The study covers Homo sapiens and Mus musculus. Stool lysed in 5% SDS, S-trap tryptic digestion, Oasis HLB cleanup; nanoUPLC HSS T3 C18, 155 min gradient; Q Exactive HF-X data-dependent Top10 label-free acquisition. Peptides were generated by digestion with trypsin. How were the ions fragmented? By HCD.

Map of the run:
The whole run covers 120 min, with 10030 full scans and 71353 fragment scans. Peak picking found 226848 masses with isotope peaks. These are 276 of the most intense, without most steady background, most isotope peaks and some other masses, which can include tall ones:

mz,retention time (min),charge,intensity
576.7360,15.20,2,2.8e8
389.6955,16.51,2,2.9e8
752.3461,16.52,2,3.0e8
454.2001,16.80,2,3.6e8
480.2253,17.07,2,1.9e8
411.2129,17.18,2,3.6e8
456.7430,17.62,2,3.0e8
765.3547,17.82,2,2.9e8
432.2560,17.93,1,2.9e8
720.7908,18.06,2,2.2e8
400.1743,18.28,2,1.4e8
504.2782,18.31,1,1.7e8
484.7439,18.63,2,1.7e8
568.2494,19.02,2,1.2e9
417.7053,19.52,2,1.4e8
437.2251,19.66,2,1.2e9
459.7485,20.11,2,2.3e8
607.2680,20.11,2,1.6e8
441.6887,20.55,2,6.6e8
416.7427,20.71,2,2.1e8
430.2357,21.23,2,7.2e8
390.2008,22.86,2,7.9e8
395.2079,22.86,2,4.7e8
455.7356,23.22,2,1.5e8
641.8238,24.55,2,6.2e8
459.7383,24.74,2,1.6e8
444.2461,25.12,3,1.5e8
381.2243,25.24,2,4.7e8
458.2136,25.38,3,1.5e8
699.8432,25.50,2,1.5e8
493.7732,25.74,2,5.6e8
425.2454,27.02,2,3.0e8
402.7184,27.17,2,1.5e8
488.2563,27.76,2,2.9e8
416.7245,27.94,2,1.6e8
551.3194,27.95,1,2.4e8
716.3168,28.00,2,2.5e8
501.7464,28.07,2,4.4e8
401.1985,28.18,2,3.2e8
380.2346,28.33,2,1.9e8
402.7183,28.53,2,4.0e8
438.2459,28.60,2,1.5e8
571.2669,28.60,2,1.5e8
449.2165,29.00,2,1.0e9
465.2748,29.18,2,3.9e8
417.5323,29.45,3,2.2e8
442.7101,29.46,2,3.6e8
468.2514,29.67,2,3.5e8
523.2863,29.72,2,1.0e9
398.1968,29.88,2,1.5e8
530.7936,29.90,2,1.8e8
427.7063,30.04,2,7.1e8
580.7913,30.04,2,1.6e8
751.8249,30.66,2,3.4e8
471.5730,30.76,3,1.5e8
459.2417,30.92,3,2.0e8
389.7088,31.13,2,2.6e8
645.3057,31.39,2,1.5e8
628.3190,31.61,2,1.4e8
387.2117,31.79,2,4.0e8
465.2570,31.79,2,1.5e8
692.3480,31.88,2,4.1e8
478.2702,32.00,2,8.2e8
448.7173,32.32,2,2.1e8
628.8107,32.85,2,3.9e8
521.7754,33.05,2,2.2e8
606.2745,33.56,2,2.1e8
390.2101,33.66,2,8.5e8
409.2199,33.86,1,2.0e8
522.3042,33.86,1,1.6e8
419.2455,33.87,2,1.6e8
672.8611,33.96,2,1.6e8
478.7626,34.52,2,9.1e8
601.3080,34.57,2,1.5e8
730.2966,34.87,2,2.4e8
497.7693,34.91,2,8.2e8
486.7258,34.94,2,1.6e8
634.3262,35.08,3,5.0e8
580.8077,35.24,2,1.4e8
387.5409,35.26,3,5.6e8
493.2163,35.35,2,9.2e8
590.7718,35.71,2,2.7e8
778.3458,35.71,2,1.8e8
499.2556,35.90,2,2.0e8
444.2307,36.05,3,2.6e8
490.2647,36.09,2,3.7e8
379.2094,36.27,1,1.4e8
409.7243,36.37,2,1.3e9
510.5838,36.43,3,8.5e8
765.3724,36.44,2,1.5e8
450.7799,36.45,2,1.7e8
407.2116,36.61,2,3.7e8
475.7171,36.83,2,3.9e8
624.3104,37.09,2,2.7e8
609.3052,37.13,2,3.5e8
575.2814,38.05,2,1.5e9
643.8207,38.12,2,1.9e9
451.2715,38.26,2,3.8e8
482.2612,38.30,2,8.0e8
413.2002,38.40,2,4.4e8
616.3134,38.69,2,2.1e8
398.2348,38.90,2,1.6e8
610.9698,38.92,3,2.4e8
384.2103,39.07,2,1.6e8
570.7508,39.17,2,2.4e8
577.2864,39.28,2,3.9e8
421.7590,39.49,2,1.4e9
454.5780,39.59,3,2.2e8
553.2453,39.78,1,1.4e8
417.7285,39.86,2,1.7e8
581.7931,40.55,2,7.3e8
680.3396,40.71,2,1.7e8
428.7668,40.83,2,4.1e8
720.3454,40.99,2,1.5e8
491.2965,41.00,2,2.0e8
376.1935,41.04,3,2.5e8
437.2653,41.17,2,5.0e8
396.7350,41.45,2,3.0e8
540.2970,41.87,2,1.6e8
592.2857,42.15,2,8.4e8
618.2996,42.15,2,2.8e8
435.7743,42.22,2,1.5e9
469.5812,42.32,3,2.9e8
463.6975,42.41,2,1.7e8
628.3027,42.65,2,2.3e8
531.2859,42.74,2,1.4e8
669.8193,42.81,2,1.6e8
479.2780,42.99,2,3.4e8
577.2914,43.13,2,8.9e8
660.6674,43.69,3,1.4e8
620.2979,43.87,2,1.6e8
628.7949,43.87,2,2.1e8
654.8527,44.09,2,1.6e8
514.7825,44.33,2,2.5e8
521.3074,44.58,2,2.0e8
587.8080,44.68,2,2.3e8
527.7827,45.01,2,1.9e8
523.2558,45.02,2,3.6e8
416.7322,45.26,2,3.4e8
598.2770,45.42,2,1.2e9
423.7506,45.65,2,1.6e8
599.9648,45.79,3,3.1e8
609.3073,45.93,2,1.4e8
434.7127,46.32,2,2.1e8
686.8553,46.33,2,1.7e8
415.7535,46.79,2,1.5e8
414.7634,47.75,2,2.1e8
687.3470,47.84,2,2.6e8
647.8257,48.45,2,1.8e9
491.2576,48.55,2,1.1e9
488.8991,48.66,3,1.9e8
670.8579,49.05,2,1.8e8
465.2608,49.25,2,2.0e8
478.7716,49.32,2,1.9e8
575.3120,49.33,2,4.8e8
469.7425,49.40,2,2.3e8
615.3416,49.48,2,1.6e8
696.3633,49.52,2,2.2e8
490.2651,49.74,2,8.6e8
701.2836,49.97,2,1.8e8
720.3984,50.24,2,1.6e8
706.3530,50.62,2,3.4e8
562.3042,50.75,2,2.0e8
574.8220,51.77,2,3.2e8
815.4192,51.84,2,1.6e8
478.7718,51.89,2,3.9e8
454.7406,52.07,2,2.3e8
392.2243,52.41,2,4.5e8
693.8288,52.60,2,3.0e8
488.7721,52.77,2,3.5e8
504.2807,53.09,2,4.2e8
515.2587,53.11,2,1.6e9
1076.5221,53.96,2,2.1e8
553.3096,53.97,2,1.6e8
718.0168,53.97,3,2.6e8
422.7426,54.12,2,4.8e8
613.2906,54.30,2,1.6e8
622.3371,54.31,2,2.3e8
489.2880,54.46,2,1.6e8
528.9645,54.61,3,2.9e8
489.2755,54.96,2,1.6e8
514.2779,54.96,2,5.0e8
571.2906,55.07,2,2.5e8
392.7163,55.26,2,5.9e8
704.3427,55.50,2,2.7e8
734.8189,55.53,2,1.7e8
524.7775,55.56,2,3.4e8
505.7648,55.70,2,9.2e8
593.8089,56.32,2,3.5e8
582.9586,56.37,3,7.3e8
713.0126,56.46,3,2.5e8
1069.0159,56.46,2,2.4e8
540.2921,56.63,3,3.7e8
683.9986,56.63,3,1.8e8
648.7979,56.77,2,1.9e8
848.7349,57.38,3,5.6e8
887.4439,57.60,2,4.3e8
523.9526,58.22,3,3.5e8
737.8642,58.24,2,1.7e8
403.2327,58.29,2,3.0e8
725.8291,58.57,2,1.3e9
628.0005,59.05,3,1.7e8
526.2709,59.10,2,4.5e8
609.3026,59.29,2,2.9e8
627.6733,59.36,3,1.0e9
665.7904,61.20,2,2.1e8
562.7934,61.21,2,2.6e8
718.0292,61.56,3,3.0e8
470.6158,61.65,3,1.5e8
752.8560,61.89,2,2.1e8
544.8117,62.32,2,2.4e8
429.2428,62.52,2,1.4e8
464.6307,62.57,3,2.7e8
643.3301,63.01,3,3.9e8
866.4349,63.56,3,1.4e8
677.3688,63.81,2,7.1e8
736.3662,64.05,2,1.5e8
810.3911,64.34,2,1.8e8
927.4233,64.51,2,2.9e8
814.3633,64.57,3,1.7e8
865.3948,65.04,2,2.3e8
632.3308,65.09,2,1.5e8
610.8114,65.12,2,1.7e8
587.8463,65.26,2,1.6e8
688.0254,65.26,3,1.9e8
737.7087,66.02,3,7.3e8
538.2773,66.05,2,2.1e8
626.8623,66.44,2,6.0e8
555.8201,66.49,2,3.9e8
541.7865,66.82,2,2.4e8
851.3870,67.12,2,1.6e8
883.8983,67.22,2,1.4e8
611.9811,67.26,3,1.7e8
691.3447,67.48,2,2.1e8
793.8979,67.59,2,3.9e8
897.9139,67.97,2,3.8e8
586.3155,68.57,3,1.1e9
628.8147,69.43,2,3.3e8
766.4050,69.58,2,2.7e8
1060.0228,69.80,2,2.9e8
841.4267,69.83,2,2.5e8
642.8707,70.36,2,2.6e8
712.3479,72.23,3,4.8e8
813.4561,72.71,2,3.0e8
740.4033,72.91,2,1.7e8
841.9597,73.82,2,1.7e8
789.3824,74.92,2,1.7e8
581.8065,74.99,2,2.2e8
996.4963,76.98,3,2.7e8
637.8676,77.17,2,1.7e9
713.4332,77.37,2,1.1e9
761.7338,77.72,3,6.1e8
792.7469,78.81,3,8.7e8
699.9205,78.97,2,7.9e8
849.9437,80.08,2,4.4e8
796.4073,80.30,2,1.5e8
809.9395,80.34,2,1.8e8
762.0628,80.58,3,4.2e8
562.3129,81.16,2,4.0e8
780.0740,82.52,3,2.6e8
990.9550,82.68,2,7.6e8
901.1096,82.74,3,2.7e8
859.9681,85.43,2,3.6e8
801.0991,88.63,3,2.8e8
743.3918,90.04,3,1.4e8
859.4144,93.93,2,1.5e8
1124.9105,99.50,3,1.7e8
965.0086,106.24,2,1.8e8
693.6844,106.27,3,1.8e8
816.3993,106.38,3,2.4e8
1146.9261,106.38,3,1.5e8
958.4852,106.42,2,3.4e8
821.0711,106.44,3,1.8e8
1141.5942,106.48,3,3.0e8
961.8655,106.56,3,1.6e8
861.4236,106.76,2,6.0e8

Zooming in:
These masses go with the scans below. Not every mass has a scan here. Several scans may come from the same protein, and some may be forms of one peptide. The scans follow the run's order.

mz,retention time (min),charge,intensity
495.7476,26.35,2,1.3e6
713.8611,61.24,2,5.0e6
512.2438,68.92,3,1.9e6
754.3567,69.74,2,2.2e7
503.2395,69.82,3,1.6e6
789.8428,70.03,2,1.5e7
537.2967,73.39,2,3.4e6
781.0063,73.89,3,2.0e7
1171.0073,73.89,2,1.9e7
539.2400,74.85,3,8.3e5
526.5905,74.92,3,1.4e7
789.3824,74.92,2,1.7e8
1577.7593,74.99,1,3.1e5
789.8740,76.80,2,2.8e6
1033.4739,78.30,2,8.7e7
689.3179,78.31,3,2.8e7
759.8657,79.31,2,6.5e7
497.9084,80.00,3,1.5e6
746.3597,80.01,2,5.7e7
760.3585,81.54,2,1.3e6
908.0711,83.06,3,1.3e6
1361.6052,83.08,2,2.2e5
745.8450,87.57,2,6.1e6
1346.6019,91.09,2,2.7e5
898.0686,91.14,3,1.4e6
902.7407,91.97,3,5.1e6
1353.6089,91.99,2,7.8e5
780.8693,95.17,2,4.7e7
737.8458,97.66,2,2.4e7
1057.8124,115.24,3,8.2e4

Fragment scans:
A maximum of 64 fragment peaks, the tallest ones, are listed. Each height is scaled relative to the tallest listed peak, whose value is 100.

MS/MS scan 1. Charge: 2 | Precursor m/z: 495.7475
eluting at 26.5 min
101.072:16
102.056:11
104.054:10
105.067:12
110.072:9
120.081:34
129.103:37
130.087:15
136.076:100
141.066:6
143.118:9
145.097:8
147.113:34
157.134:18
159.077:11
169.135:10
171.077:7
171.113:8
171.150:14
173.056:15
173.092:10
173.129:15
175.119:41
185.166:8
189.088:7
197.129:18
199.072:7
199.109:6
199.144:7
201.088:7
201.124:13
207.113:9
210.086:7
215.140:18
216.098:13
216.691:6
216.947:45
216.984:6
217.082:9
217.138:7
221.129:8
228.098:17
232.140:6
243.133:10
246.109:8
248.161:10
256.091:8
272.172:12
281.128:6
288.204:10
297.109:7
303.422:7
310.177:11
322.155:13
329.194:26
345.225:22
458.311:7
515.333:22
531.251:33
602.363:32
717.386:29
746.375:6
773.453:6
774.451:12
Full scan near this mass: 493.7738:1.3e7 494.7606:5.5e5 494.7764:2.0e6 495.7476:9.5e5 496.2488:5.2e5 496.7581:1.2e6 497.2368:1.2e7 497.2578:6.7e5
Sequences that fit:
#1 DGTDSGLAVR	0.99
From: Scavenger receptor cysteine-rich domain-containing protein DMBT1 (Dmbt1, Q60997, Mus musculus)
Assigned peaks:
b2	173.056
y1	175.119
a3	246.109
b3-H2O	256.091
y3	345.225
y4	458.311
y5	515.333
y6	602.363
y7	717.386

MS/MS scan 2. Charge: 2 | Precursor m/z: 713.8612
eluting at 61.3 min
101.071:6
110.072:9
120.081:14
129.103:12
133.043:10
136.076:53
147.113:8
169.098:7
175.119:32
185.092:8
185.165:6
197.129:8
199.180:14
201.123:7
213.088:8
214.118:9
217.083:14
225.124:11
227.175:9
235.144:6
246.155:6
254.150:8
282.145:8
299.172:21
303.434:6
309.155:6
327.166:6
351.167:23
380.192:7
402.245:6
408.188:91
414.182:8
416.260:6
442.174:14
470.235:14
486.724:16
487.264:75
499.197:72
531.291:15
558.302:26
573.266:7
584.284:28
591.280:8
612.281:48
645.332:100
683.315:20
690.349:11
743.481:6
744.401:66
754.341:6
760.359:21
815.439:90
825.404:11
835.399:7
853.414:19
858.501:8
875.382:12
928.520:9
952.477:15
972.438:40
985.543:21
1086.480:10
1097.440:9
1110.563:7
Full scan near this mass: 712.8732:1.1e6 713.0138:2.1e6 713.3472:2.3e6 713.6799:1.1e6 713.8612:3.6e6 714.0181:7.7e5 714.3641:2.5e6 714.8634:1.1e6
Sequences that fit:
#1 [-17.0265]-QLGC[+57.0215]GLAVSAPGSAR	0.99
From: Scavenger receptor cysteine-rich domain-containing protein DMBT1 (Dmbt1, Q60997, Mus musculus)
Assigned peaks:
Q immonium	101.071
C(cam) immonium	133.043
int AP	169.098
y1	175.119
a2	197.129
b2	225.124
y2	246.155
a3	254.150
b3	282.145
a4	414.182
b4	442.174
y5-NH3	470.235
y5	487.264
b5	499.197
y6	558.302
a6	584.284
b6	612.281
y7	645.332
b7	683.315
y8	744.401
y9	815.439
y10	928.520
y11	985.543
Apparently also in the isolation window: VPAGTTYYVVNPDNDENLR, 3+, precursor 713.01. Ions: y3 402.245, y4 531.291, b7 690.349, y6 760.359, b8 853.414, y7 875.382, b9 952.477, y8 972.438, y9 1086.480

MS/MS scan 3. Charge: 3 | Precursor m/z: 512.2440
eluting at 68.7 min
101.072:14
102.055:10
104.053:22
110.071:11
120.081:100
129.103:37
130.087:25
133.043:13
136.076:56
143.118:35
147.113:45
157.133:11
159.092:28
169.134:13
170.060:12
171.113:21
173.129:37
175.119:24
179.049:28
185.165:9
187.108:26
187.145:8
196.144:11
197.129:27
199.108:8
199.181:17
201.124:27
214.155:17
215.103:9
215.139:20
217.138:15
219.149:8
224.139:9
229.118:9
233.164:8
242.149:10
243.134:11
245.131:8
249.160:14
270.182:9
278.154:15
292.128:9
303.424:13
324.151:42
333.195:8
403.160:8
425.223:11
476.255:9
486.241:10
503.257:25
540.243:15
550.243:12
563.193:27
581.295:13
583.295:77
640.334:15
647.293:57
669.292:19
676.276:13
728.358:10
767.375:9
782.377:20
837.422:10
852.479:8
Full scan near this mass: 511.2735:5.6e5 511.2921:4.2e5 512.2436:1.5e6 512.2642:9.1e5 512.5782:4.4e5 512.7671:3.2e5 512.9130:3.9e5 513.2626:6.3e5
Sequences that fit:
#1 C[+57.0215]SWEILVPNM[+15.9949]NR	0.90
From: Scavenger receptor cysteine-rich domain-containing protein DMBT1 (Dmbt1, Q60997, Mus musculus)
Assigned peaks:
E immonium	102.055
M immonium	104.053
a1	133.043
W immonium	159.092
y1	175.119
y5^2+	324.151
y4-CH4SO	486.241
y4	550.243
b4	563.193
y5-CH4SO	583.295
y5	647.293
b5	676.276

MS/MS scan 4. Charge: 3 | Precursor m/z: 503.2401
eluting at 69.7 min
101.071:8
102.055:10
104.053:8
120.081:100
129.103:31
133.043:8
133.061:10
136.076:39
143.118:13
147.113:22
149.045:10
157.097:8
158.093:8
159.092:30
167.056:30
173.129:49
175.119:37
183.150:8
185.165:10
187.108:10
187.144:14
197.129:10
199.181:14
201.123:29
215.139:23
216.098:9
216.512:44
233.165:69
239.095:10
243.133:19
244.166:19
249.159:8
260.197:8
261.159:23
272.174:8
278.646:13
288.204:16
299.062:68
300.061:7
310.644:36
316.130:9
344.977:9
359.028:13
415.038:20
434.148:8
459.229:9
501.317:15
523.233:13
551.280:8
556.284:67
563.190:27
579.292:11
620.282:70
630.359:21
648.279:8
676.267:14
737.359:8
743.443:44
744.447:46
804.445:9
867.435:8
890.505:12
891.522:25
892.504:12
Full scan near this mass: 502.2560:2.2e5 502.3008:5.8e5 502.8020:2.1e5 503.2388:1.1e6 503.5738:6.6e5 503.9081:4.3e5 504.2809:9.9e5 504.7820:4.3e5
Sequences that fit:
#1 C[+57.0215]SWEILVPSM[+15.9949]NR	0.99
From: Scavenger receptor cysteine-rich domain-containing protein DMBT1 (Dmbt1, Q60997, Mus musculus)
Assigned peaks:
E immonium	102.055
M immonium	104.053
a1	133.043
y1-NH3	158.093
W immonium	159.092
y1	175.119
y5-CH4SO^2+	278.646
y5^2+	310.644
b3	434.148
y4-CH4SO	459.229
y4	523.233
y5-CH4SO	556.284
b4	563.190
y5	620.282

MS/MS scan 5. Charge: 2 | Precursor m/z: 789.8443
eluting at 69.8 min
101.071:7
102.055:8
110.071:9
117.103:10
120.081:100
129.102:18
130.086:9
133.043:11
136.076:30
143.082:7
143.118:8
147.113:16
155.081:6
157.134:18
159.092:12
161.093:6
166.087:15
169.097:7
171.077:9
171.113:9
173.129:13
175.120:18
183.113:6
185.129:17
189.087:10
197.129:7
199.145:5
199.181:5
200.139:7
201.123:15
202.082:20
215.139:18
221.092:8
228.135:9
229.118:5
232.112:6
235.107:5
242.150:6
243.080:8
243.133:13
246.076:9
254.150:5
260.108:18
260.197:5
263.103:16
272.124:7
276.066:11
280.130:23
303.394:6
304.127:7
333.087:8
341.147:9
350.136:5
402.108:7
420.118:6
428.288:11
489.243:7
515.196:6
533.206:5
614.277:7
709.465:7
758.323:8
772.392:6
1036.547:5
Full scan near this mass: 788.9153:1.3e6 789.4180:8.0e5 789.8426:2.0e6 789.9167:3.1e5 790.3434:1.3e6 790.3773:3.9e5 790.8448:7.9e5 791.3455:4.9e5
Sequences that fit:
#1 VC[+57.0215]DGSLGSFTSTSNF	0.60
From: Scavenger receptor cysteine-rich domain-containing protein DMBT1 (Dmbt1, Q60997, Mus musculus), if the peptide is right
Assigned peaks:
F immonium	120.081
C(cam) immonium	133.043
y1	166.087
a2	232.112
b2	260.108
y2-NH3	263.103
y2	280.130
int C[+57.0215]DG	333.087
y3-NH3	350.136
int C[+57.0215]DGS	420.118
b8-H2O	758.323

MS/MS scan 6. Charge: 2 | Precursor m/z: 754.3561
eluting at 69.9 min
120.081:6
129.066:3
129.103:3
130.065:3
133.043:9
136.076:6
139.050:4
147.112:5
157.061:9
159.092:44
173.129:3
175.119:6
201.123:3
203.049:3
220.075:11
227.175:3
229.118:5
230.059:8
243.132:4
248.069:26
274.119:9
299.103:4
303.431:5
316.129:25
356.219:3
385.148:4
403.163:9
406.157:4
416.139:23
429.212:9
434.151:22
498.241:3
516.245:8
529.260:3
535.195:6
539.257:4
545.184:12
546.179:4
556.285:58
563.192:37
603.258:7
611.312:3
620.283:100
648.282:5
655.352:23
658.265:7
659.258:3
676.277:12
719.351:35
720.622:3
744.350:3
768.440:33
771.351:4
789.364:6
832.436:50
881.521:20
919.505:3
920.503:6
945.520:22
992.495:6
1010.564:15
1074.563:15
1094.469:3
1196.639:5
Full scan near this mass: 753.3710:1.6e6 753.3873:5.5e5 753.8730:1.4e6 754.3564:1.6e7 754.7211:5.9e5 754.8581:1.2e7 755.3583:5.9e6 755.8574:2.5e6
Same neutral mass as scan 4, in a different charge state and at about the same time. The peaks in common include scan 4's b3, b4, y1 and y5.
Sequences that fit:
#1 C[+57.0215]SWEILVPSM[+15.9949]NR	0.99
From: Scavenger receptor cysteine-rich domain-containing protein DMBT1 (Dmbt1, Q60997, Mus musculus)
Assigned peaks:
a1	133.043
W immonium	159.092
y1	175.119
a2	220.075
int IL	227.175
b2-H2O	230.059
int EI	243.132
b2	248.069
int SW	274.119
int WE	316.129
int EIL	356.219
int SWE-H2O	385.148
int SWE	403.163
a3	406.157
b3-H2O	416.139
int WEI	429.212
b3	434.151
int SWEI	516.245
a4	535.195
b4-H2O	545.184
y5-CH4SO	556.285
b4	563.192
y5-NH3	603.258
y5	620.283
a5	648.282
y6-CH4SO	655.352
b5-H2O	658.265
b5	676.277
y6	719.351
y7-CH4SO	768.440
b6-H2O	771.351
b6	789.364
y7	832.436
y8-CH4SO	881.521
y8	945.520
y9-CH4SO	1010.564
y9	1074.563
y10-CH4SO	1196.639

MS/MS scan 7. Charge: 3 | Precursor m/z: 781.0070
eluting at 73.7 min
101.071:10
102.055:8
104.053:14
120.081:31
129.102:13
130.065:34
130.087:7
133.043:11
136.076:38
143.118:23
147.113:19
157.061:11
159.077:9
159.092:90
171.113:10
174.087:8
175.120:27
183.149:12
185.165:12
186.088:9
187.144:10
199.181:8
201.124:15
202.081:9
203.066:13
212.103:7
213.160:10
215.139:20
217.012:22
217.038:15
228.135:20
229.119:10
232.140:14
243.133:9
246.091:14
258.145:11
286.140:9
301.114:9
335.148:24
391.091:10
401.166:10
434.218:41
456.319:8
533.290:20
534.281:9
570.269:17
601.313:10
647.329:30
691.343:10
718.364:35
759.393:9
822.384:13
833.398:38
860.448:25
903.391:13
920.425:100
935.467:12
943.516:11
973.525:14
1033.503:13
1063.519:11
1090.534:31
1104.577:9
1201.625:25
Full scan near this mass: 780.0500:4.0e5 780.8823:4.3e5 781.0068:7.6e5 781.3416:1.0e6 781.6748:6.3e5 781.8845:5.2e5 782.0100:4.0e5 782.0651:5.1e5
Sequences that fit:
#1 GSWGTVC[+57.0215]DDSWGISDANVVC[+57.0215]R	0.99
From: Scavenger receptor cysteine-rich domain-containing protein DMBT1 (Dmbt1, Q60997, Mus musculus)
Assigned peaks:
C(cam) immonium	133.043
int GI-CO	143.118
int GT	159.077
W immonium	159.092
int GI	171.113
y1	175.120
int AN	186.088
int TV	201.124
int DS	203.066
int GTV	258.145
int DAN	301.114
y2	335.148
int C[+57.0215]DD	391.091
y3	434.218
y4	533.290
b6-H2O	570.269
y5	647.329
y6	718.364
y7	833.398
y8-NH3	903.391
y8	920.425
y9	1033.503
y10	1090.534

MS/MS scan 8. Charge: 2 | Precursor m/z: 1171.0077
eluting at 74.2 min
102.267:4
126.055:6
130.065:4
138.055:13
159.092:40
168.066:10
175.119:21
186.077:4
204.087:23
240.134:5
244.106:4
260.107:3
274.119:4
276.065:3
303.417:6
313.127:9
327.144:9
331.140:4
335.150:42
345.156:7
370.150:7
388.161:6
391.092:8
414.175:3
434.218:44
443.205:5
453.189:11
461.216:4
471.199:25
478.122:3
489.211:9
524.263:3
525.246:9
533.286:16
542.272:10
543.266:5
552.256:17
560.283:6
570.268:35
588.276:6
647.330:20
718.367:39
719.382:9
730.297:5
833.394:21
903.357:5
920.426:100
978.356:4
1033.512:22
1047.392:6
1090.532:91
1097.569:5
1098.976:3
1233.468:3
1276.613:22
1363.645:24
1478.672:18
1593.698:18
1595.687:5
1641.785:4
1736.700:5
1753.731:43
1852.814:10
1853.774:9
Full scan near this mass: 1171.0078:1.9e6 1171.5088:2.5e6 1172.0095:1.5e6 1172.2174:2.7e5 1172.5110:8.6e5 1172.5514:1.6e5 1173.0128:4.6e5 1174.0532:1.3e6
The same neutral mass as scan 7, in a different charge state. Shared peaks include scan 7's y3, y4, y5, y6, y7, y8, y9 and y10.
Sequences that fit:
#1 GSWGTVC[+57.0215]DDSWGISDANVVC[+57.0215]R	0.99
From: Scavenger receptor cysteine-rich domain-containing protein DMBT1 (Dmbt1, Q60997, Mus musculus)
Assigned peaks:
W immonium	159.092
y1	175.119
int WG	244.106
int VC[+57.0215]	260.107
int SW	274.119
int C[+57.0215]D	276.065
b3-H2O	313.127
int WGT-H2O	327.144
b3	331.140
y2	335.150
int WGT	345.156
b4-H2O	370.150
b4	388.161
int C[+57.0215]DD	391.092
y3	434.218
a5	461.216
b5-H2O	471.199
int C[+57.0215]DDS	478.122
b5	489.211
y4	533.286
a6	560.283
b6-H2O	570.268
b6	588.276
y5	647.330
y6	718.367
b7-H2O	730.297
y7	833.394
y8	920.426
b9	978.356
y9	1033.512
b10-H2O	1047.392
y10	1090.532
y19^2+	1098.976
b11-H2O	1233.468
y11	1276.613
y12	1363.645
y13	1478.672
y14	1593.698
y15-NH3	1736.700
y15	1753.731
y16	1852.814

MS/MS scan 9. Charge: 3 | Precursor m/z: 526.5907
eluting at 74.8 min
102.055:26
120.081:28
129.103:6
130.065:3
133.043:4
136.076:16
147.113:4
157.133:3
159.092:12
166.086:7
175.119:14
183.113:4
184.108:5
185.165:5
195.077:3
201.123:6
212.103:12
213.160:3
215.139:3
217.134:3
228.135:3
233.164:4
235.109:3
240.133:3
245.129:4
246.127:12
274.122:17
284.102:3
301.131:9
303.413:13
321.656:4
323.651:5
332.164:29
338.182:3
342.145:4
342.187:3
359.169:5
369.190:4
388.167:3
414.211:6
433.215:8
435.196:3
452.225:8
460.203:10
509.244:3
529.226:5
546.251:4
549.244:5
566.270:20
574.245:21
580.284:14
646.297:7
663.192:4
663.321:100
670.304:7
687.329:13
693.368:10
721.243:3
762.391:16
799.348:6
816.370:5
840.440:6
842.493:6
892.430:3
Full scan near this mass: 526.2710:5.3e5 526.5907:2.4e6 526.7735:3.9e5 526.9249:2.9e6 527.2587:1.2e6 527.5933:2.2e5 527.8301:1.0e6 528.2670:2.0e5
Sequences that fit:
#1 C[+57.0215]LWNIEVPNNYR	0.99
From: Scavenger receptor cysteine-rich domain-containing protein DMBT1 (Dmbt1, Q60997, Mus musculus)
Assigned peaks:
E immonium	102.055
a1	133.043
Y immonium	136.076
W immonium	159.092
y1	175.119
int NI	228.135
a2	246.127
b2	274.122
int WN	301.131
y5-NH3^2+	323.651
y5^2+	332.164
y2	338.182
int LWN	414.211
y3-NH3	435.196
y3	452.225
b3	460.203
a4	546.251
y4-NH3	549.244
y4	566.270
b4	574.245
y5-NH3	646.297
y5	663.321
b5-NH3	670.304
b5	687.329
y6	762.391
b6-NH3	799.348
b6	816.370
Apparently also in the isolation window: NPFLFGSNR, 2+, precursor 526.27. Ions: b2 212.103, b3 359.169, y4 433.215, y5 580.284, y6 693.368, y7 840.440

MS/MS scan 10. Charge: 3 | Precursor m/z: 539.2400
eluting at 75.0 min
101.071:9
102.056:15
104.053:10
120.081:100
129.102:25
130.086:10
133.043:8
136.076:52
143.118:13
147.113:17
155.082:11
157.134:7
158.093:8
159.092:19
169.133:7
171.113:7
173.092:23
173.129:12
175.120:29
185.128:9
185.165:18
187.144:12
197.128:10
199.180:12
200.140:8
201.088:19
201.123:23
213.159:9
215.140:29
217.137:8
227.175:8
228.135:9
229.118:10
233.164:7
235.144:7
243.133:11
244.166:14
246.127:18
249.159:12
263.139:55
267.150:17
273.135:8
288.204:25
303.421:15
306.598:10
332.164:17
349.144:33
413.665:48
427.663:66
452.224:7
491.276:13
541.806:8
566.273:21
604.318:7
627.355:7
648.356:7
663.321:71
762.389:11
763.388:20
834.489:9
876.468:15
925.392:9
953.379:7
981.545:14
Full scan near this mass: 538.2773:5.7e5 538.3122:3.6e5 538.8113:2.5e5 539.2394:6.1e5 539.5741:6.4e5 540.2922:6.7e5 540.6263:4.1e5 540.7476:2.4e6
Sequences that fit:
#1 C[+57.0215]LWNIEVPNNYR, carrying a calcium ion in place of two protons (+37.947 Da) at an undetermined site	0.40
From: Scavenger receptor cysteine-rich domain-containing protein DMBT1 (Dmbt1, Q60997, Mus musculus), if the peptide is right
Assigned peaks:
a1	133.043
Y immonium	136.076
y1-NH3	158.093
W immonium	159.092
y1	175.120
a2	246.127
y5^2+	332.164
y3	452.224
y4	566.273
y5	663.321
y6	762.389
a7	925.392
b7	953.379

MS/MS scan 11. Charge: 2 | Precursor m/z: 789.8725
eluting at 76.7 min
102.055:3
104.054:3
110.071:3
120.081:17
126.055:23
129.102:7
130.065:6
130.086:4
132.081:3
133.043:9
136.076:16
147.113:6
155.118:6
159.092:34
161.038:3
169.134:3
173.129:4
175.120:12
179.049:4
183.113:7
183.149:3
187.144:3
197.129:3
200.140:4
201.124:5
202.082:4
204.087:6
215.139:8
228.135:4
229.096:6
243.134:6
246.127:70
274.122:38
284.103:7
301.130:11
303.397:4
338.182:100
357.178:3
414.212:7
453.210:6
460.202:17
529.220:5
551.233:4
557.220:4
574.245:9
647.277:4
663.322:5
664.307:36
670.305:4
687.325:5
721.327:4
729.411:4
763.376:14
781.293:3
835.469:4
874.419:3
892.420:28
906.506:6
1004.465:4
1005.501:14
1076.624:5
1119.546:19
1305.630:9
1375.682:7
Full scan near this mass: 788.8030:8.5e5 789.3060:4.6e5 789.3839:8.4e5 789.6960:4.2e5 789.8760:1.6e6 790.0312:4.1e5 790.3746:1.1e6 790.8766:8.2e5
Compared with scan 9, this peptide measures about 0.98 Da heavier. Recurring here: scan 9's b2, b3, b4, b5, y1 and y2. Moved by the same mass: that scan's y3 to 453.210, y5 to 664.307, y6 to 763.376.
Sequences that fit:
#1 C[+57.0215]LWNIEVPNN[+0.9840]YR	0.99
From: Scavenger receptor cysteine-rich domain-containing protein DMBT1 (Dmbt1, Q60997, Mus musculus)
Assigned peaks:
E immonium	102.055
a1	133.043
Y immonium	136.076
W immonium	159.092
int VP-CO	169.134
y1	175.120
int VP	197.129
int NI-CO	200.140
int IE-CO	215.139
int NI	228.135
int IE	243.134
a2	246.127
b2	274.122
int WN	301.130
y2	338.182
int NIE	357.178
int LWN	414.212
y3	453.210
b3	460.202
b4-NH3	557.220
b4	574.245
y5-NH3	647.277
y5	664.307
b5-NH3	670.305
b5	687.325
y6	763.376
y7	892.420
y8	1005.501
y9	1119.546
y10	1305.630

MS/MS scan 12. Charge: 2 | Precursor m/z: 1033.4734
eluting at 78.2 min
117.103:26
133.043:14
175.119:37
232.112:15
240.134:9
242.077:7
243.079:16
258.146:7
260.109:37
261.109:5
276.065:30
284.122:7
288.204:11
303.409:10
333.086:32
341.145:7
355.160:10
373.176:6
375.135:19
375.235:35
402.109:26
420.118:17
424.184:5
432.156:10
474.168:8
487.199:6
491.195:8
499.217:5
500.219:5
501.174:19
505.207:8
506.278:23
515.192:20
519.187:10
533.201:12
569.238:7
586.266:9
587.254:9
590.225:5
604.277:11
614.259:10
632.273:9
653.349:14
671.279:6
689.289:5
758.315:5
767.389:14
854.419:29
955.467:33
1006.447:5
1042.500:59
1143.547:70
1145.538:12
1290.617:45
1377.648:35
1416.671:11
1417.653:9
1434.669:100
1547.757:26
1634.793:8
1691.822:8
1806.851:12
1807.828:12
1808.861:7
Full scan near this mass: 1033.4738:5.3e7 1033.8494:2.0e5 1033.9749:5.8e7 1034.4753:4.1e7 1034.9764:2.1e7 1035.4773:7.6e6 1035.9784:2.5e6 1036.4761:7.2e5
Sequences that fit:
#1 VC[+57.0215]DGSLGSFTSTSNFMSIR	0.99
From: Scavenger receptor cysteine-rich domain-containing protein DMBT1 (Dmbt1, Q60997, Mus musculus)
Assigned peaks:
C(cam) immonium	133.043
y1	175.119
a2	232.112
int GSL-H2O	240.134
int GSL	258.146
b2	260.109
int C[+57.0215]D	276.065
y2	288.204
int C[+57.0215]DG	333.086
int DGSL	373.176
b3	375.135
y3	375.235
int C[+57.0215]DGS	420.118
b4	432.156
a5	491.195
b5-H2O	501.174
y4	506.278
b5	519.187
a6	604.277
b6-H2O	614.259
b6	632.273
y5	653.349
b7-H2O	671.279
b7	689.289
b8-H2O	758.315
y6	767.389
y7	854.419
y8	955.467
y9	1042.500
y10	1143.547
y11	1290.617
y12	1377.648
y13-H2O	1416.671
y13-NH3	1417.653
y13	1434.669
y14	1547.757
y15	1634.793
y16	1691.822
y17	1806.851

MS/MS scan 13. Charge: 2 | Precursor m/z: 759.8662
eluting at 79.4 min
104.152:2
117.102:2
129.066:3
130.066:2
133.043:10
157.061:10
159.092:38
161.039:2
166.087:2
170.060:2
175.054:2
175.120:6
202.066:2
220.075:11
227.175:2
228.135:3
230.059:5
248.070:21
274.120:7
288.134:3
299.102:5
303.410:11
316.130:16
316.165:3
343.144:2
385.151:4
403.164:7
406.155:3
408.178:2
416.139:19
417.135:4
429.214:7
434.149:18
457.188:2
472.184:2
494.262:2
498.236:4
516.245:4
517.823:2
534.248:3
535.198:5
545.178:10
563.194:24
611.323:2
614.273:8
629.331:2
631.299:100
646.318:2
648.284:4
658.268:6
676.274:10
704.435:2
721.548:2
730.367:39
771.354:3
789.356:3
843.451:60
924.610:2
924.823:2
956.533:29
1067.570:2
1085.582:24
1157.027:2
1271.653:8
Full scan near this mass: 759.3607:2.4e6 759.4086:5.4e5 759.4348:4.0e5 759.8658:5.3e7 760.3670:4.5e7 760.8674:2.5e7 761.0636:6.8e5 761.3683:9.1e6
Relative to scan 3, the neutral mass is about 15.99 Da lighter. The peaks in common include that scan's b4, b5 and y1. Moved by the same mass: scan 3's y4 to 534.248, y5 to 631.299.
Sequences that fit:
#1 C[+57.0215]SWEILVPNMNR	0.99
From: Scavenger receptor cysteine-rich domain-containing protein DMBT1 (Dmbt1, Q60997, Mus musculus)
Assigned peaks:
a1	133.043
W immonium	159.092
y1	175.120
a2	220.075
int IL	227.175
b2-H2O	230.059
b2	248.070
int SW	274.120
int WE-CO	288.134
int WE	316.130
int PNM	343.144
int SWE-H2O	385.151
int SWE	403.164
a3	406.155
b3-H2O	416.139
int WEI	429.214
b3	434.149
int PNMN	457.188
int SWEI	516.245
y4	534.248
a4	535.198
b4-H2O	545.178
b4	563.194
y5-NH3	614.273
y5	631.299
a5	648.284
b5-H2O	658.268
b5	676.274
y6	730.367
b6-H2O	771.354
b6	789.356
y7	843.451
y8	956.533
y9-H2O	1067.570
y9	1085.582
y10	1271.653

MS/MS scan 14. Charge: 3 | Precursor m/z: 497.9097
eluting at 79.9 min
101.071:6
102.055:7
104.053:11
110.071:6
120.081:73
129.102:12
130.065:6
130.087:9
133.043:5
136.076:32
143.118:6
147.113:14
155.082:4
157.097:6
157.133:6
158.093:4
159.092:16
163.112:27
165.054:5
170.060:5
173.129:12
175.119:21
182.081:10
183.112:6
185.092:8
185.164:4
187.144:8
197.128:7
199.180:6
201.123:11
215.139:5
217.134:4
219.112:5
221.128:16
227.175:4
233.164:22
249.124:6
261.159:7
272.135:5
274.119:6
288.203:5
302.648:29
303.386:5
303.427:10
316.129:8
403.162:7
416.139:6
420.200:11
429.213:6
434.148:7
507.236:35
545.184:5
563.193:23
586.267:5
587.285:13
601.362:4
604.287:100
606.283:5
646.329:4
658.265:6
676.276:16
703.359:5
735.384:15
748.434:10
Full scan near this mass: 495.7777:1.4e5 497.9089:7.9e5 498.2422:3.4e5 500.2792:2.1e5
Relative to scan 6, this peptide measures about 15.99 Da lighter. Shared peaks include scan 6's b3, b4, b5 and y1. Shifted by that mass: that scan's y5 to 604.287, y6 to 703.359.
Sequences that fit:
#1 C[+57.0215]SWEILVPSMNR	0.99
From: Scavenger receptor cysteine-rich domain-containing protein DMBT1 (Dmbt1, Q60997, Mus musculus)
Assigned peaks:
E immonium	102.055
M immonium	104.053
a1	133.043
int PS-CO	157.097
y1-NH3	158.093
W immonium	159.092
y1	175.119
int PS	185.092
int VP	197.128
int IL-CO	199.180
int IL	227.175
y2-NH3	272.135
int SW	274.119
y5^2+	302.648
int WE	316.129
int SWE	403.162
b3-H2O	416.139
y3	420.200
int WEI	429.213
b3	434.148
y4	507.236
b4-H2O	545.184
b4	563.193
y5	604.287
b5-H2O	658.265
b5	676.276
y6	703.359

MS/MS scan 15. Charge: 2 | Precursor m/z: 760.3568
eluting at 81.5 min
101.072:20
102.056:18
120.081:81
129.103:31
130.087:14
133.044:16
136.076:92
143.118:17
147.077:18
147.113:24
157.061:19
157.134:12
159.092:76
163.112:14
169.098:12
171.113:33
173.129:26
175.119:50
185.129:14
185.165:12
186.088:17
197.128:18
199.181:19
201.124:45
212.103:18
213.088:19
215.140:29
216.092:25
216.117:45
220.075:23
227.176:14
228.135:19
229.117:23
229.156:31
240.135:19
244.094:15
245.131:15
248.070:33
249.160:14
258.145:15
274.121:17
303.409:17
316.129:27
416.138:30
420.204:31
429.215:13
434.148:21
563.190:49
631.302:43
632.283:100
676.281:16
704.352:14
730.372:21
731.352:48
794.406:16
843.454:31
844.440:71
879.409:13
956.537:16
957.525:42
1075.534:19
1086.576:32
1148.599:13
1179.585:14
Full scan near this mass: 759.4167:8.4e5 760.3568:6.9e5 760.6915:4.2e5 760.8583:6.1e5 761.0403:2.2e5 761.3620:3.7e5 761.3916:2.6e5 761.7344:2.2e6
Against scan 13, this peptide measures about 0.98 Da heavier. The peaks in common include that scan's b2, b3, b4, b5 and y1. Moved by the same mass: scan 13's y5 to 632.283, y6 to 731.352, y7 to 844.440, y8 to 957.525, y9 to 1086.576.
Sequences that fit:
#1 C[+57.0215]SWEILVPN[+0.9840]MNR	0.90
#2 C[+57.0215]SWEILVPNMN[+0.9840]R	0.10
From: Scavenger receptor cysteine-rich domain-containing protein DMBT1 (Dmbt1, Q60997, Mus musculus)
Assigned peaks, assuming the first:
E immonium	102.056
a1	133.044
W immonium	159.092
y1	175.119
a2	220.075
b2	248.070
b3-H2O	416.138
y3	420.204
int WEI	429.215
b3	434.148
b4	563.190
y5	632.283
b5	676.281
y6	731.352
y7	844.440
y8	957.525
y9	1086.576

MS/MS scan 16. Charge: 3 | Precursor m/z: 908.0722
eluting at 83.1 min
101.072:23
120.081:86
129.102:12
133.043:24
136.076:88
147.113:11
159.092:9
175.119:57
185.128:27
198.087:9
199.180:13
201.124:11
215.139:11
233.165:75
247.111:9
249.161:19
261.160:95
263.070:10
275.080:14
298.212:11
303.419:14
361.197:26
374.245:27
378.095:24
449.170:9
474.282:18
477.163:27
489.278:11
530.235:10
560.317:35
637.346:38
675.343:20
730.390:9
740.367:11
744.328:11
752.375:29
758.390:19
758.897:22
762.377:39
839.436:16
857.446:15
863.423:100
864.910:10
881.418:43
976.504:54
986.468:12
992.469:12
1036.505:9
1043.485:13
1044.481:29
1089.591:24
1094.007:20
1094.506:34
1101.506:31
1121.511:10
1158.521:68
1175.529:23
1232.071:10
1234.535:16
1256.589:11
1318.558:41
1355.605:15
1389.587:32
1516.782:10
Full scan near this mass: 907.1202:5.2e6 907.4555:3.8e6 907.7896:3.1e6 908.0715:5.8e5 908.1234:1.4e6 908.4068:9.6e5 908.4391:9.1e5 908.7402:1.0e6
Sequences that fit:
#1 FGQGTGPIVM[+15.9949]DDVAC[+57.0215]GGYEDYLWR	0.99
From: Scavenger receptor cysteine-rich domain-containing protein DMBT1 (Dmbt1, Q60997, Mus musculus)
Assigned peaks:
Q immonium	101.072
F immonium	120.081
C(cam) immonium	133.043
Y immonium	136.076
W immonium	159.092
y1	175.119
int VM[+15.9949]	247.111
int M[+15.9949]D	263.070
int C[+57.0215]GG	275.080
y2	361.197
int M[+15.9949]DD	378.095
y3	474.282
int VM[+15.9949]DD	477.163
b6-H2O	530.235
y4	637.346
a8	730.390
b8-H2O	740.367
y5	752.375
b8	758.390
b9-H2O	839.436
b9	857.446
y6	881.418
b10-H2O	986.468
y7	1044.481
y8	1101.506
y9	1158.521
b12	1234.535
y10	1318.558
y11	1389.587

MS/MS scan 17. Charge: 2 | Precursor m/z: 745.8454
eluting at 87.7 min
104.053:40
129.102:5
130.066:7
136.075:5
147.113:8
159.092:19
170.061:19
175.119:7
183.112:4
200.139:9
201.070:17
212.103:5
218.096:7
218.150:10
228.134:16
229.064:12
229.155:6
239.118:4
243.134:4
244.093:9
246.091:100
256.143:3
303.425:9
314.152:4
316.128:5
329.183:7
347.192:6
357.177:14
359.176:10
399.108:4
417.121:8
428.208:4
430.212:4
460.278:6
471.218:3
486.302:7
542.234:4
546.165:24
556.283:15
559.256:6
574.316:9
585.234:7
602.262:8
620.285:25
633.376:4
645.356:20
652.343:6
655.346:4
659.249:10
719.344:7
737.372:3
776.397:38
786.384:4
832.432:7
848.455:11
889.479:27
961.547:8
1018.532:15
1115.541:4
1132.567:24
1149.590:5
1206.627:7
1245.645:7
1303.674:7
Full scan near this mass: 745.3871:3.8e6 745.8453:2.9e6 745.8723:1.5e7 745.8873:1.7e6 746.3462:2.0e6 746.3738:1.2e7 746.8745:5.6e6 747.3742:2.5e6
Relative to scan 6, this peptide measures about 17.02 Da lighter. Shared peaks include that scan's y1, y5, y6 and y7. Shifted by that mass: that scan's b3 to 417.121, b4 to 546.165, b5 to 659.249.
Sequences that fit:
#1 C[+39.9949]SWEILVPSM[+15.9949]NR	0.60
From: Scavenger receptor cysteine-rich domain-containing protein DMBT1 (Dmbt1, Q60997, Mus musculus), if the peptide is right
Assigned peaks:
M immonium	104.053
W immonium	159.092
y1	175.119
b3-H2O	399.108
b3	417.121
b4	546.165
y5-CH4SO	556.283
y5	620.285
b5	659.249
y6	719.344
y7	832.432

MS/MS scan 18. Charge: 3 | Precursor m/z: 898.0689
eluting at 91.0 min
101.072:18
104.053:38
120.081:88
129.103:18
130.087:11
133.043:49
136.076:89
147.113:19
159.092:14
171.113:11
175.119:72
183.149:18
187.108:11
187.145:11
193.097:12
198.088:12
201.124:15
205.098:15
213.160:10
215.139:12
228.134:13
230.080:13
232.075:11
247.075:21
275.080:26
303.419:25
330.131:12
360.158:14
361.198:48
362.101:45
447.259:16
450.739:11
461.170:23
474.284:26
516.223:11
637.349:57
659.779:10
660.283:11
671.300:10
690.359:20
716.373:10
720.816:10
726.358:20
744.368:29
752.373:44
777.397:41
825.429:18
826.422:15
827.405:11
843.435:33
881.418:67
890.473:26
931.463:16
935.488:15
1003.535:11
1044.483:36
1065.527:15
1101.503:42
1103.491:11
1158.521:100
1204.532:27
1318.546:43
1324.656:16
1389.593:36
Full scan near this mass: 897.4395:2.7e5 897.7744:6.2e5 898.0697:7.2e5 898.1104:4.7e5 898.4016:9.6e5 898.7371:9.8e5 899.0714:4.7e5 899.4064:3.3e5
Sequences that fit:
#1 FGQGSGPIVMDDVAC[+57.0215]GGYEDYLWR	0.99
From: Scavenger receptor cysteine-rich domain-containing protein DMBT1 (Dmbt1, Q60997, Mus musculus)
Assigned peaks:
Q immonium	101.072
M immonium	104.053
F immonium	120.081
C(cam) immonium	133.043
Y immonium	136.076
W immonium	159.092
int VA	171.113
y1	175.119
b2	205.098
int IV	213.160
int AC[+57.0215]	232.075
int MD	247.075
int C[+57.0215]GG	275.080
int DDV	330.131
y2	361.198
int MDD	362.101
int VMDD	461.170
y3	474.284
b6-H2O	516.223
y4	637.349
y10^2+	659.779
y10^2+ iso1	660.283
a8	716.373
b8-H2O	726.358
b8	744.368
y5	752.373
b9-H2O	825.429
b9-NH3	826.422
b9	843.435
y6	881.418
y7	1044.483
y8	1101.503
y9	1158.521
b12	1204.532
y10	1318.546
y11	1389.593

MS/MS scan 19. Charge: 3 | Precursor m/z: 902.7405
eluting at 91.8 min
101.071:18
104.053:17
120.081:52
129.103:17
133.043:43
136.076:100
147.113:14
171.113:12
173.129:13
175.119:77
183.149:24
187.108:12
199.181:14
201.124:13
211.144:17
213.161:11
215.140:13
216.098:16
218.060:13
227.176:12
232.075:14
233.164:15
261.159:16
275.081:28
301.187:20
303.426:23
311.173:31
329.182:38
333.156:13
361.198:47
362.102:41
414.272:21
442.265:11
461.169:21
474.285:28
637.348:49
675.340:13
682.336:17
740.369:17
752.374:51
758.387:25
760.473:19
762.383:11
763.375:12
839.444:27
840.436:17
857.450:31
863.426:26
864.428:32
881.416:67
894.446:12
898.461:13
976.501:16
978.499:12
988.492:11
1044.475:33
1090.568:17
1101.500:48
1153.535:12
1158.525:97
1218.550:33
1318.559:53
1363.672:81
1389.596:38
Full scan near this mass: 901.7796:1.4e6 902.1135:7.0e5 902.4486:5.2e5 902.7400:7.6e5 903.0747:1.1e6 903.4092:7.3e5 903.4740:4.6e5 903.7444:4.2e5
Against scan 16, this peptide measures about 16.00 Da lighter. The peaks in common include that scan's y4, y5, y6, y7, y8, y9, y10 and y11. Shifted by that mass: scan 16's b12 to 1218.550.
Sequences that fit:
#1 FGQGTGPIVMDDVAC[+57.0215]GGYEDYLWR	0.99
From: Scavenger receptor cysteine-rich domain-containing protein DMBT1 (Dmbt1, Q60997, Mus musculus)
Assigned peaks:
Q immonium	101.071
M immonium	104.053
F immonium	120.081
C(cam) immonium	133.043
Y immonium	136.076
int VA	171.113
y1	175.119
int PI-CO	183.149
int PI	211.144
int IV	213.161
int GTG	216.098
int C[+57.0215]G	218.060
int AC[+57.0215]	232.075
int C[+57.0215]GG	275.081
b3	333.156
y2	361.198
int MDD	362.102
int VMDD	461.169
y3	474.285
y4	637.348
b8-H2O	740.369
y5	752.374
b8	758.387
b9-H2O	839.444
b9-NH3	840.436
b9	857.450
y6	881.416
b10	988.492
y7	1044.475
y8	1101.500
y9	1158.525
b12	1218.550
y10	1318.559
y11	1389.596

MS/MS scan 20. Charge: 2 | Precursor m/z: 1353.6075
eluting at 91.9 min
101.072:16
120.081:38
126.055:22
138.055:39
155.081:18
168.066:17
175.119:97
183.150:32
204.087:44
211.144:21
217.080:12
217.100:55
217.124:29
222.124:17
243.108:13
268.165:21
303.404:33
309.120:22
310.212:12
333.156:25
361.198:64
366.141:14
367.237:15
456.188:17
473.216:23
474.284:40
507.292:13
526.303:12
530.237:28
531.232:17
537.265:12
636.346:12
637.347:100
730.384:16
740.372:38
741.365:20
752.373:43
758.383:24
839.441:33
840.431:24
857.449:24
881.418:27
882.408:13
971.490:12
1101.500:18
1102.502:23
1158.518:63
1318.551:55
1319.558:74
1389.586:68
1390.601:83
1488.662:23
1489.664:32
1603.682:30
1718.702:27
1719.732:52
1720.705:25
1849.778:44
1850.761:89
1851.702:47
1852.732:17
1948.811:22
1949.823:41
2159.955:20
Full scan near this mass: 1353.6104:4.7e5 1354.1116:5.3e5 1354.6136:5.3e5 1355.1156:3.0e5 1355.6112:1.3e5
The same neutral mass as scan 19, in a different charge state and at about the same time. The peaks in common include that scan's y3, y4, y5, y6, y8, y9, y10 and y11.
Sequences that fit:
#1 FGQGTGPIVMDDVAC[+57.0215]GGYEDYLWR	0.99
From: Scavenger receptor cysteine-rich domain-containing protein DMBT1 (Dmbt1, Q60997, Mus musculus)
Assigned peaks:
Q immonium	101.072
F immonium	120.081
int GP	155.081
y1	175.119
int PI-CO	183.150
int PI	211.144
int GQG	243.108
int GPI	268.165
int PIV	310.212
b3	333.156
y2	361.198
int GPIV	367.237
b5-H2O	473.216
y3	474.284
b6-H2O	530.237
y4	637.347
a8	730.384
b8-H2O	740.372
b8-NH3	741.365
y5	752.373
b8	758.383
b9-H2O	839.441
b9-NH3	840.431
b9	857.449
y6	881.418
y8	1101.500
y8 iso1	1102.502
y9	1158.518
y10	1318.551
y10 iso1	1319.558
y11	1389.586
y11 iso1	1390.601
y12	1488.662
y12 iso1	1489.664
y13	1603.682
y14	1718.702
y15	1849.778
y16	1948.811
y16 iso1	1949.823

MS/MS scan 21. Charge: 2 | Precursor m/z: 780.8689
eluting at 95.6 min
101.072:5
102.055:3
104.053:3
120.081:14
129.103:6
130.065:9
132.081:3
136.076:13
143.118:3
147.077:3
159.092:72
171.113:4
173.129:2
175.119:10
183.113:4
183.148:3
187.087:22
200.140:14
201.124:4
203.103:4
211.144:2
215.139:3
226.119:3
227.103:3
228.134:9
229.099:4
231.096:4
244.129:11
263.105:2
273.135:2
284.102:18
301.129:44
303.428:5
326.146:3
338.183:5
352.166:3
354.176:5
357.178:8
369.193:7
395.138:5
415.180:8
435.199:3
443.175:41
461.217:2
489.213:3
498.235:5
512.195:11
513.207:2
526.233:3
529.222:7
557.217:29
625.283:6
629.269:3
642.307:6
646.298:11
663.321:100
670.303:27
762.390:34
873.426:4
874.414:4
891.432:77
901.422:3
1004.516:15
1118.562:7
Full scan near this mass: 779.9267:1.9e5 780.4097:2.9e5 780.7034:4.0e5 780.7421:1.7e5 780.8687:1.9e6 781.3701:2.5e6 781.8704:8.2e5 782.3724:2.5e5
Against scan 9, the neutral mass is about 17.03 Da lighter. Shared peaks include that scan's y1, y2, y5 and y6. Shifted by that mass: scan 9's b3 to 443.175, b4 to 557.217, b5 to 670.303.
Sequences that fit:
#1 C[+39.9949]LWNIEVPNNYR	0.70
From: Scavenger receptor cysteine-rich domain-containing protein DMBT1 (Dmbt1, Q60997, Mus musculus), if the peptide is right
Assigned peaks:
E immonium	102.055
Y immonium	136.076
W immonium	159.092
y1	175.119
int NI-CO	200.140
int NI	228.134
a2	229.099
int WN-CO	273.135
int WN	301.129
int PNN	326.146
y2	338.183
int NIE	357.178
a3	415.180
y3-NH3	435.199
b3	443.175
int PNNY	489.213
a4	529.222
b4	557.217
a5	642.307
y5-NH3	646.298
y5	663.321
b5	670.303
y6	762.390
y7-H2O	873.426
y7-NH3	874.414
y7	891.432
y8	1004.516
y9	1118.562

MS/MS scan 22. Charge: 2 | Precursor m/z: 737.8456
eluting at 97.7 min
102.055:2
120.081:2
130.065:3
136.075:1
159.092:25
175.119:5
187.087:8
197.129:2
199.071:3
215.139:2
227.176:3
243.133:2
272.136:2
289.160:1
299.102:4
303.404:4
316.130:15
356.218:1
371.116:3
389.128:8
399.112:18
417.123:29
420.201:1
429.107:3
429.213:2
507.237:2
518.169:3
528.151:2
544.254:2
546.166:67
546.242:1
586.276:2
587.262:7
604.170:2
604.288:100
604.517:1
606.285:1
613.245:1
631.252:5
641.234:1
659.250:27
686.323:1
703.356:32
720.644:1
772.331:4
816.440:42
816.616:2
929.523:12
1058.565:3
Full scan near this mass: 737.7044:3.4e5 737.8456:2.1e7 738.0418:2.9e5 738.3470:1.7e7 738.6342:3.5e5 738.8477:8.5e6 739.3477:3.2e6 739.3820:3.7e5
Compared with scan 14, this peptide measures about 17.03 Da lighter. The peaks in common include that scan's y1, y3, y4, y5 and y6. Shifted by that mass: scan 14's b3 to 417.123, b4 to 546.166, b5 to 659.250.
Sequences that fit:
#1 C[+39.9949]SWEILVPSMNR	0.70
From: Scavenger receptor cysteine-rich domain-containing protein DMBT1 (Dmbt1, Q60997, Mus musculus), if the peptide is right
Assigned peaks:
E immonium	102.055
W immonium	159.092
y1	175.119
int VP	197.129
int EI-CO	215.139
int IL	227.176
int EI	243.133
y2-NH3	272.136
y2	289.160
int WE	316.130
int EIL	356.218
a3	389.128
b3-H2O	399.112
b3	417.123
y3	420.201
int WEI	429.213
y4	507.237
a4	518.169
b4-H2O	528.151
b4	546.166
y5-H2O	586.276
y5-NH3	587.262
y5	604.288
a5	631.252
b5-H2O	641.234
b5	659.250
y6-NH3	686.323
y6	703.356
b6	772.331
y7	816.440
y8	929.523
y9	1058.565

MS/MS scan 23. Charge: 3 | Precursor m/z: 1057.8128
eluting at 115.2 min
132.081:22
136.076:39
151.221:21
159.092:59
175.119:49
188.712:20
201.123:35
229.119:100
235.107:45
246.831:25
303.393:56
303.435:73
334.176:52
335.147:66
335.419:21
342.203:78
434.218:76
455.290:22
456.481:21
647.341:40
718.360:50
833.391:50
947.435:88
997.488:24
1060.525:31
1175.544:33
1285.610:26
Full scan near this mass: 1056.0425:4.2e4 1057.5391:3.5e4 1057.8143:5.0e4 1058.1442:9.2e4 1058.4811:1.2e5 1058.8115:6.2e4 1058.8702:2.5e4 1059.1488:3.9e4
Sequences that fit:
#1 VEILYQGSWGTVC[+57.0215]DDSWDLNDANVVC[+57.0215]R	0.90
From: Scavenger receptor cysteine-rich domain-containing protein DMBT1 (Dmbt1, Q60997, Mus musculus)
Assigned peaks:
Y immonium	136.076
W immonium	159.092
y1	175.119
a2	201.123
b2	229.119
y2	335.147
b3	342.203
y3	434.218
b4	455.290
y5	647.341
y6	718.360
y7	833.391
y8	947.435
y9	1060.525
y10	1175.544

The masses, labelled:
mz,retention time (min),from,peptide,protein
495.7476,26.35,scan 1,DGTDSGLAVR,Dmbt1
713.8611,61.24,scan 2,[-17.0265]-QLGC[+57.0215]GLAVSAPGSAR,Dmbt1
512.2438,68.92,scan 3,C[+57.0215]SWEILVPNM[+15.9949]NR,Dmbt1
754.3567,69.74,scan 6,C[+57.0215]SWEILVPSM[+15.9949]NR,Dmbt1
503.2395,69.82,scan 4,C[+57.0215]SWEILVPSM[+15.9949]NR,Dmbt1
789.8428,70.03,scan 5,VC[+57.0215]DGSLGSFTSTSNF (uncertain),"Dmbt1, if the peptide is right"
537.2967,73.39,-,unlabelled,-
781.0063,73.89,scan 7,GSWGTVC[+57.0215]DDSWGISDANVVC[+57.0215]R,Dmbt1
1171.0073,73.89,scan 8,GSWGTVC[+57.0215]DDSWGISDANVVC[+57.0215]R,Dmbt1
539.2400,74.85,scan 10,C[+57.0215]LWNIEVPNNYR with a calcium ion in place of two protons (+37.947 Da) (unlocalised) (only a guess),"Dmbt1, if the peptide is right"
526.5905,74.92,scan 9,C[+57.0215]LWNIEVPNNYR,Dmbt1
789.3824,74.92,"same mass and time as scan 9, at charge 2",C[+57.0215]LWNIEVPNNYR,Dmbt1
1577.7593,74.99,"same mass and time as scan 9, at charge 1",C[+57.0215]LWNIEVPNNYR,Dmbt1
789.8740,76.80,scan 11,C[+57.0215]LWNIEVPNN[+0.9840]YR,Dmbt1
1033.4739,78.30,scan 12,VC[+57.0215]DGSLGSFTSTSNFMSIR,Dmbt1
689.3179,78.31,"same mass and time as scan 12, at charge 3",VC[+57.0215]DGSLGSFTSTSNFMSIR,Dmbt1
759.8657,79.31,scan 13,C[+57.0215]SWEILVPNMNR,Dmbt1
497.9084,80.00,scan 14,C[+57.0215]SWEILVPSMNR,Dmbt1
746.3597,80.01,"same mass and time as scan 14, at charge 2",C[+57.0215]SWEILVPSMNR,Dmbt1
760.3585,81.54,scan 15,C[+57.0215]SWEILVPN[+0.9840]MNR (site uncertain),Dmbt1
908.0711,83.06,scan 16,FGQGTGPIVM[+15.9949]DDVAC[+57.0215]GGYEDYLWR,Dmbt1
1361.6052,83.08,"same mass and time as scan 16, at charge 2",FGQGTGPIVM[+15.9949]DDVAC[+57.0215]GGYEDYLWR,Dmbt1
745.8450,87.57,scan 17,C[+39.9949]SWEILVPSM[+15.9949]NR (uncertain),"Dmbt1, if the peptide is right"
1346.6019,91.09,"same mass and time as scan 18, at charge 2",FGQGSGPIVMDDVAC[+57.0215]GGYEDYLWR,Dmbt1
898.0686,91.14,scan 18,FGQGSGPIVMDDVAC[+57.0215]GGYEDYLWR,Dmbt1
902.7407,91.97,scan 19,FGQGTGPIVMDDVAC[+57.0215]GGYEDYLWR,Dmbt1
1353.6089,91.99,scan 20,FGQGTGPIVMDDVAC[+57.0215]GGYEDYLWR,Dmbt1
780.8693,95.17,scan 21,C[+39.9949]LWNIEVPNNYR (uncertain),"Dmbt1, if the peptide is right"
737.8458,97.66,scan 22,C[+39.9949]SWEILVPSMNR (uncertain),"Dmbt1, if the peptide is right"
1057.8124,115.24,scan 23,VEILYQGSWGTVC[+57.0215]DDSWDLNDANVVC[+57.0215]R,Dmbt1

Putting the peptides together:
- Scans 1, 2, 3, 4, 6, 7, 8, 9, 11, 12, 13, 14, 15, 16, 18, 19, 20 and 23: 10 peptides of Scavenger receptor cysteine-rich domain-containing protein DMBT1 (Dmbt1, Q60997, Mus musculus). These scans cover residues 29-38, 50-76, 92-115, 503-541, 1165-1176, 1407-1418, 1529-1549, 1659-1670 and 1705-1723 of its 2085 residues. Scans 5, 10, 17, 21 and 22 may belong here too.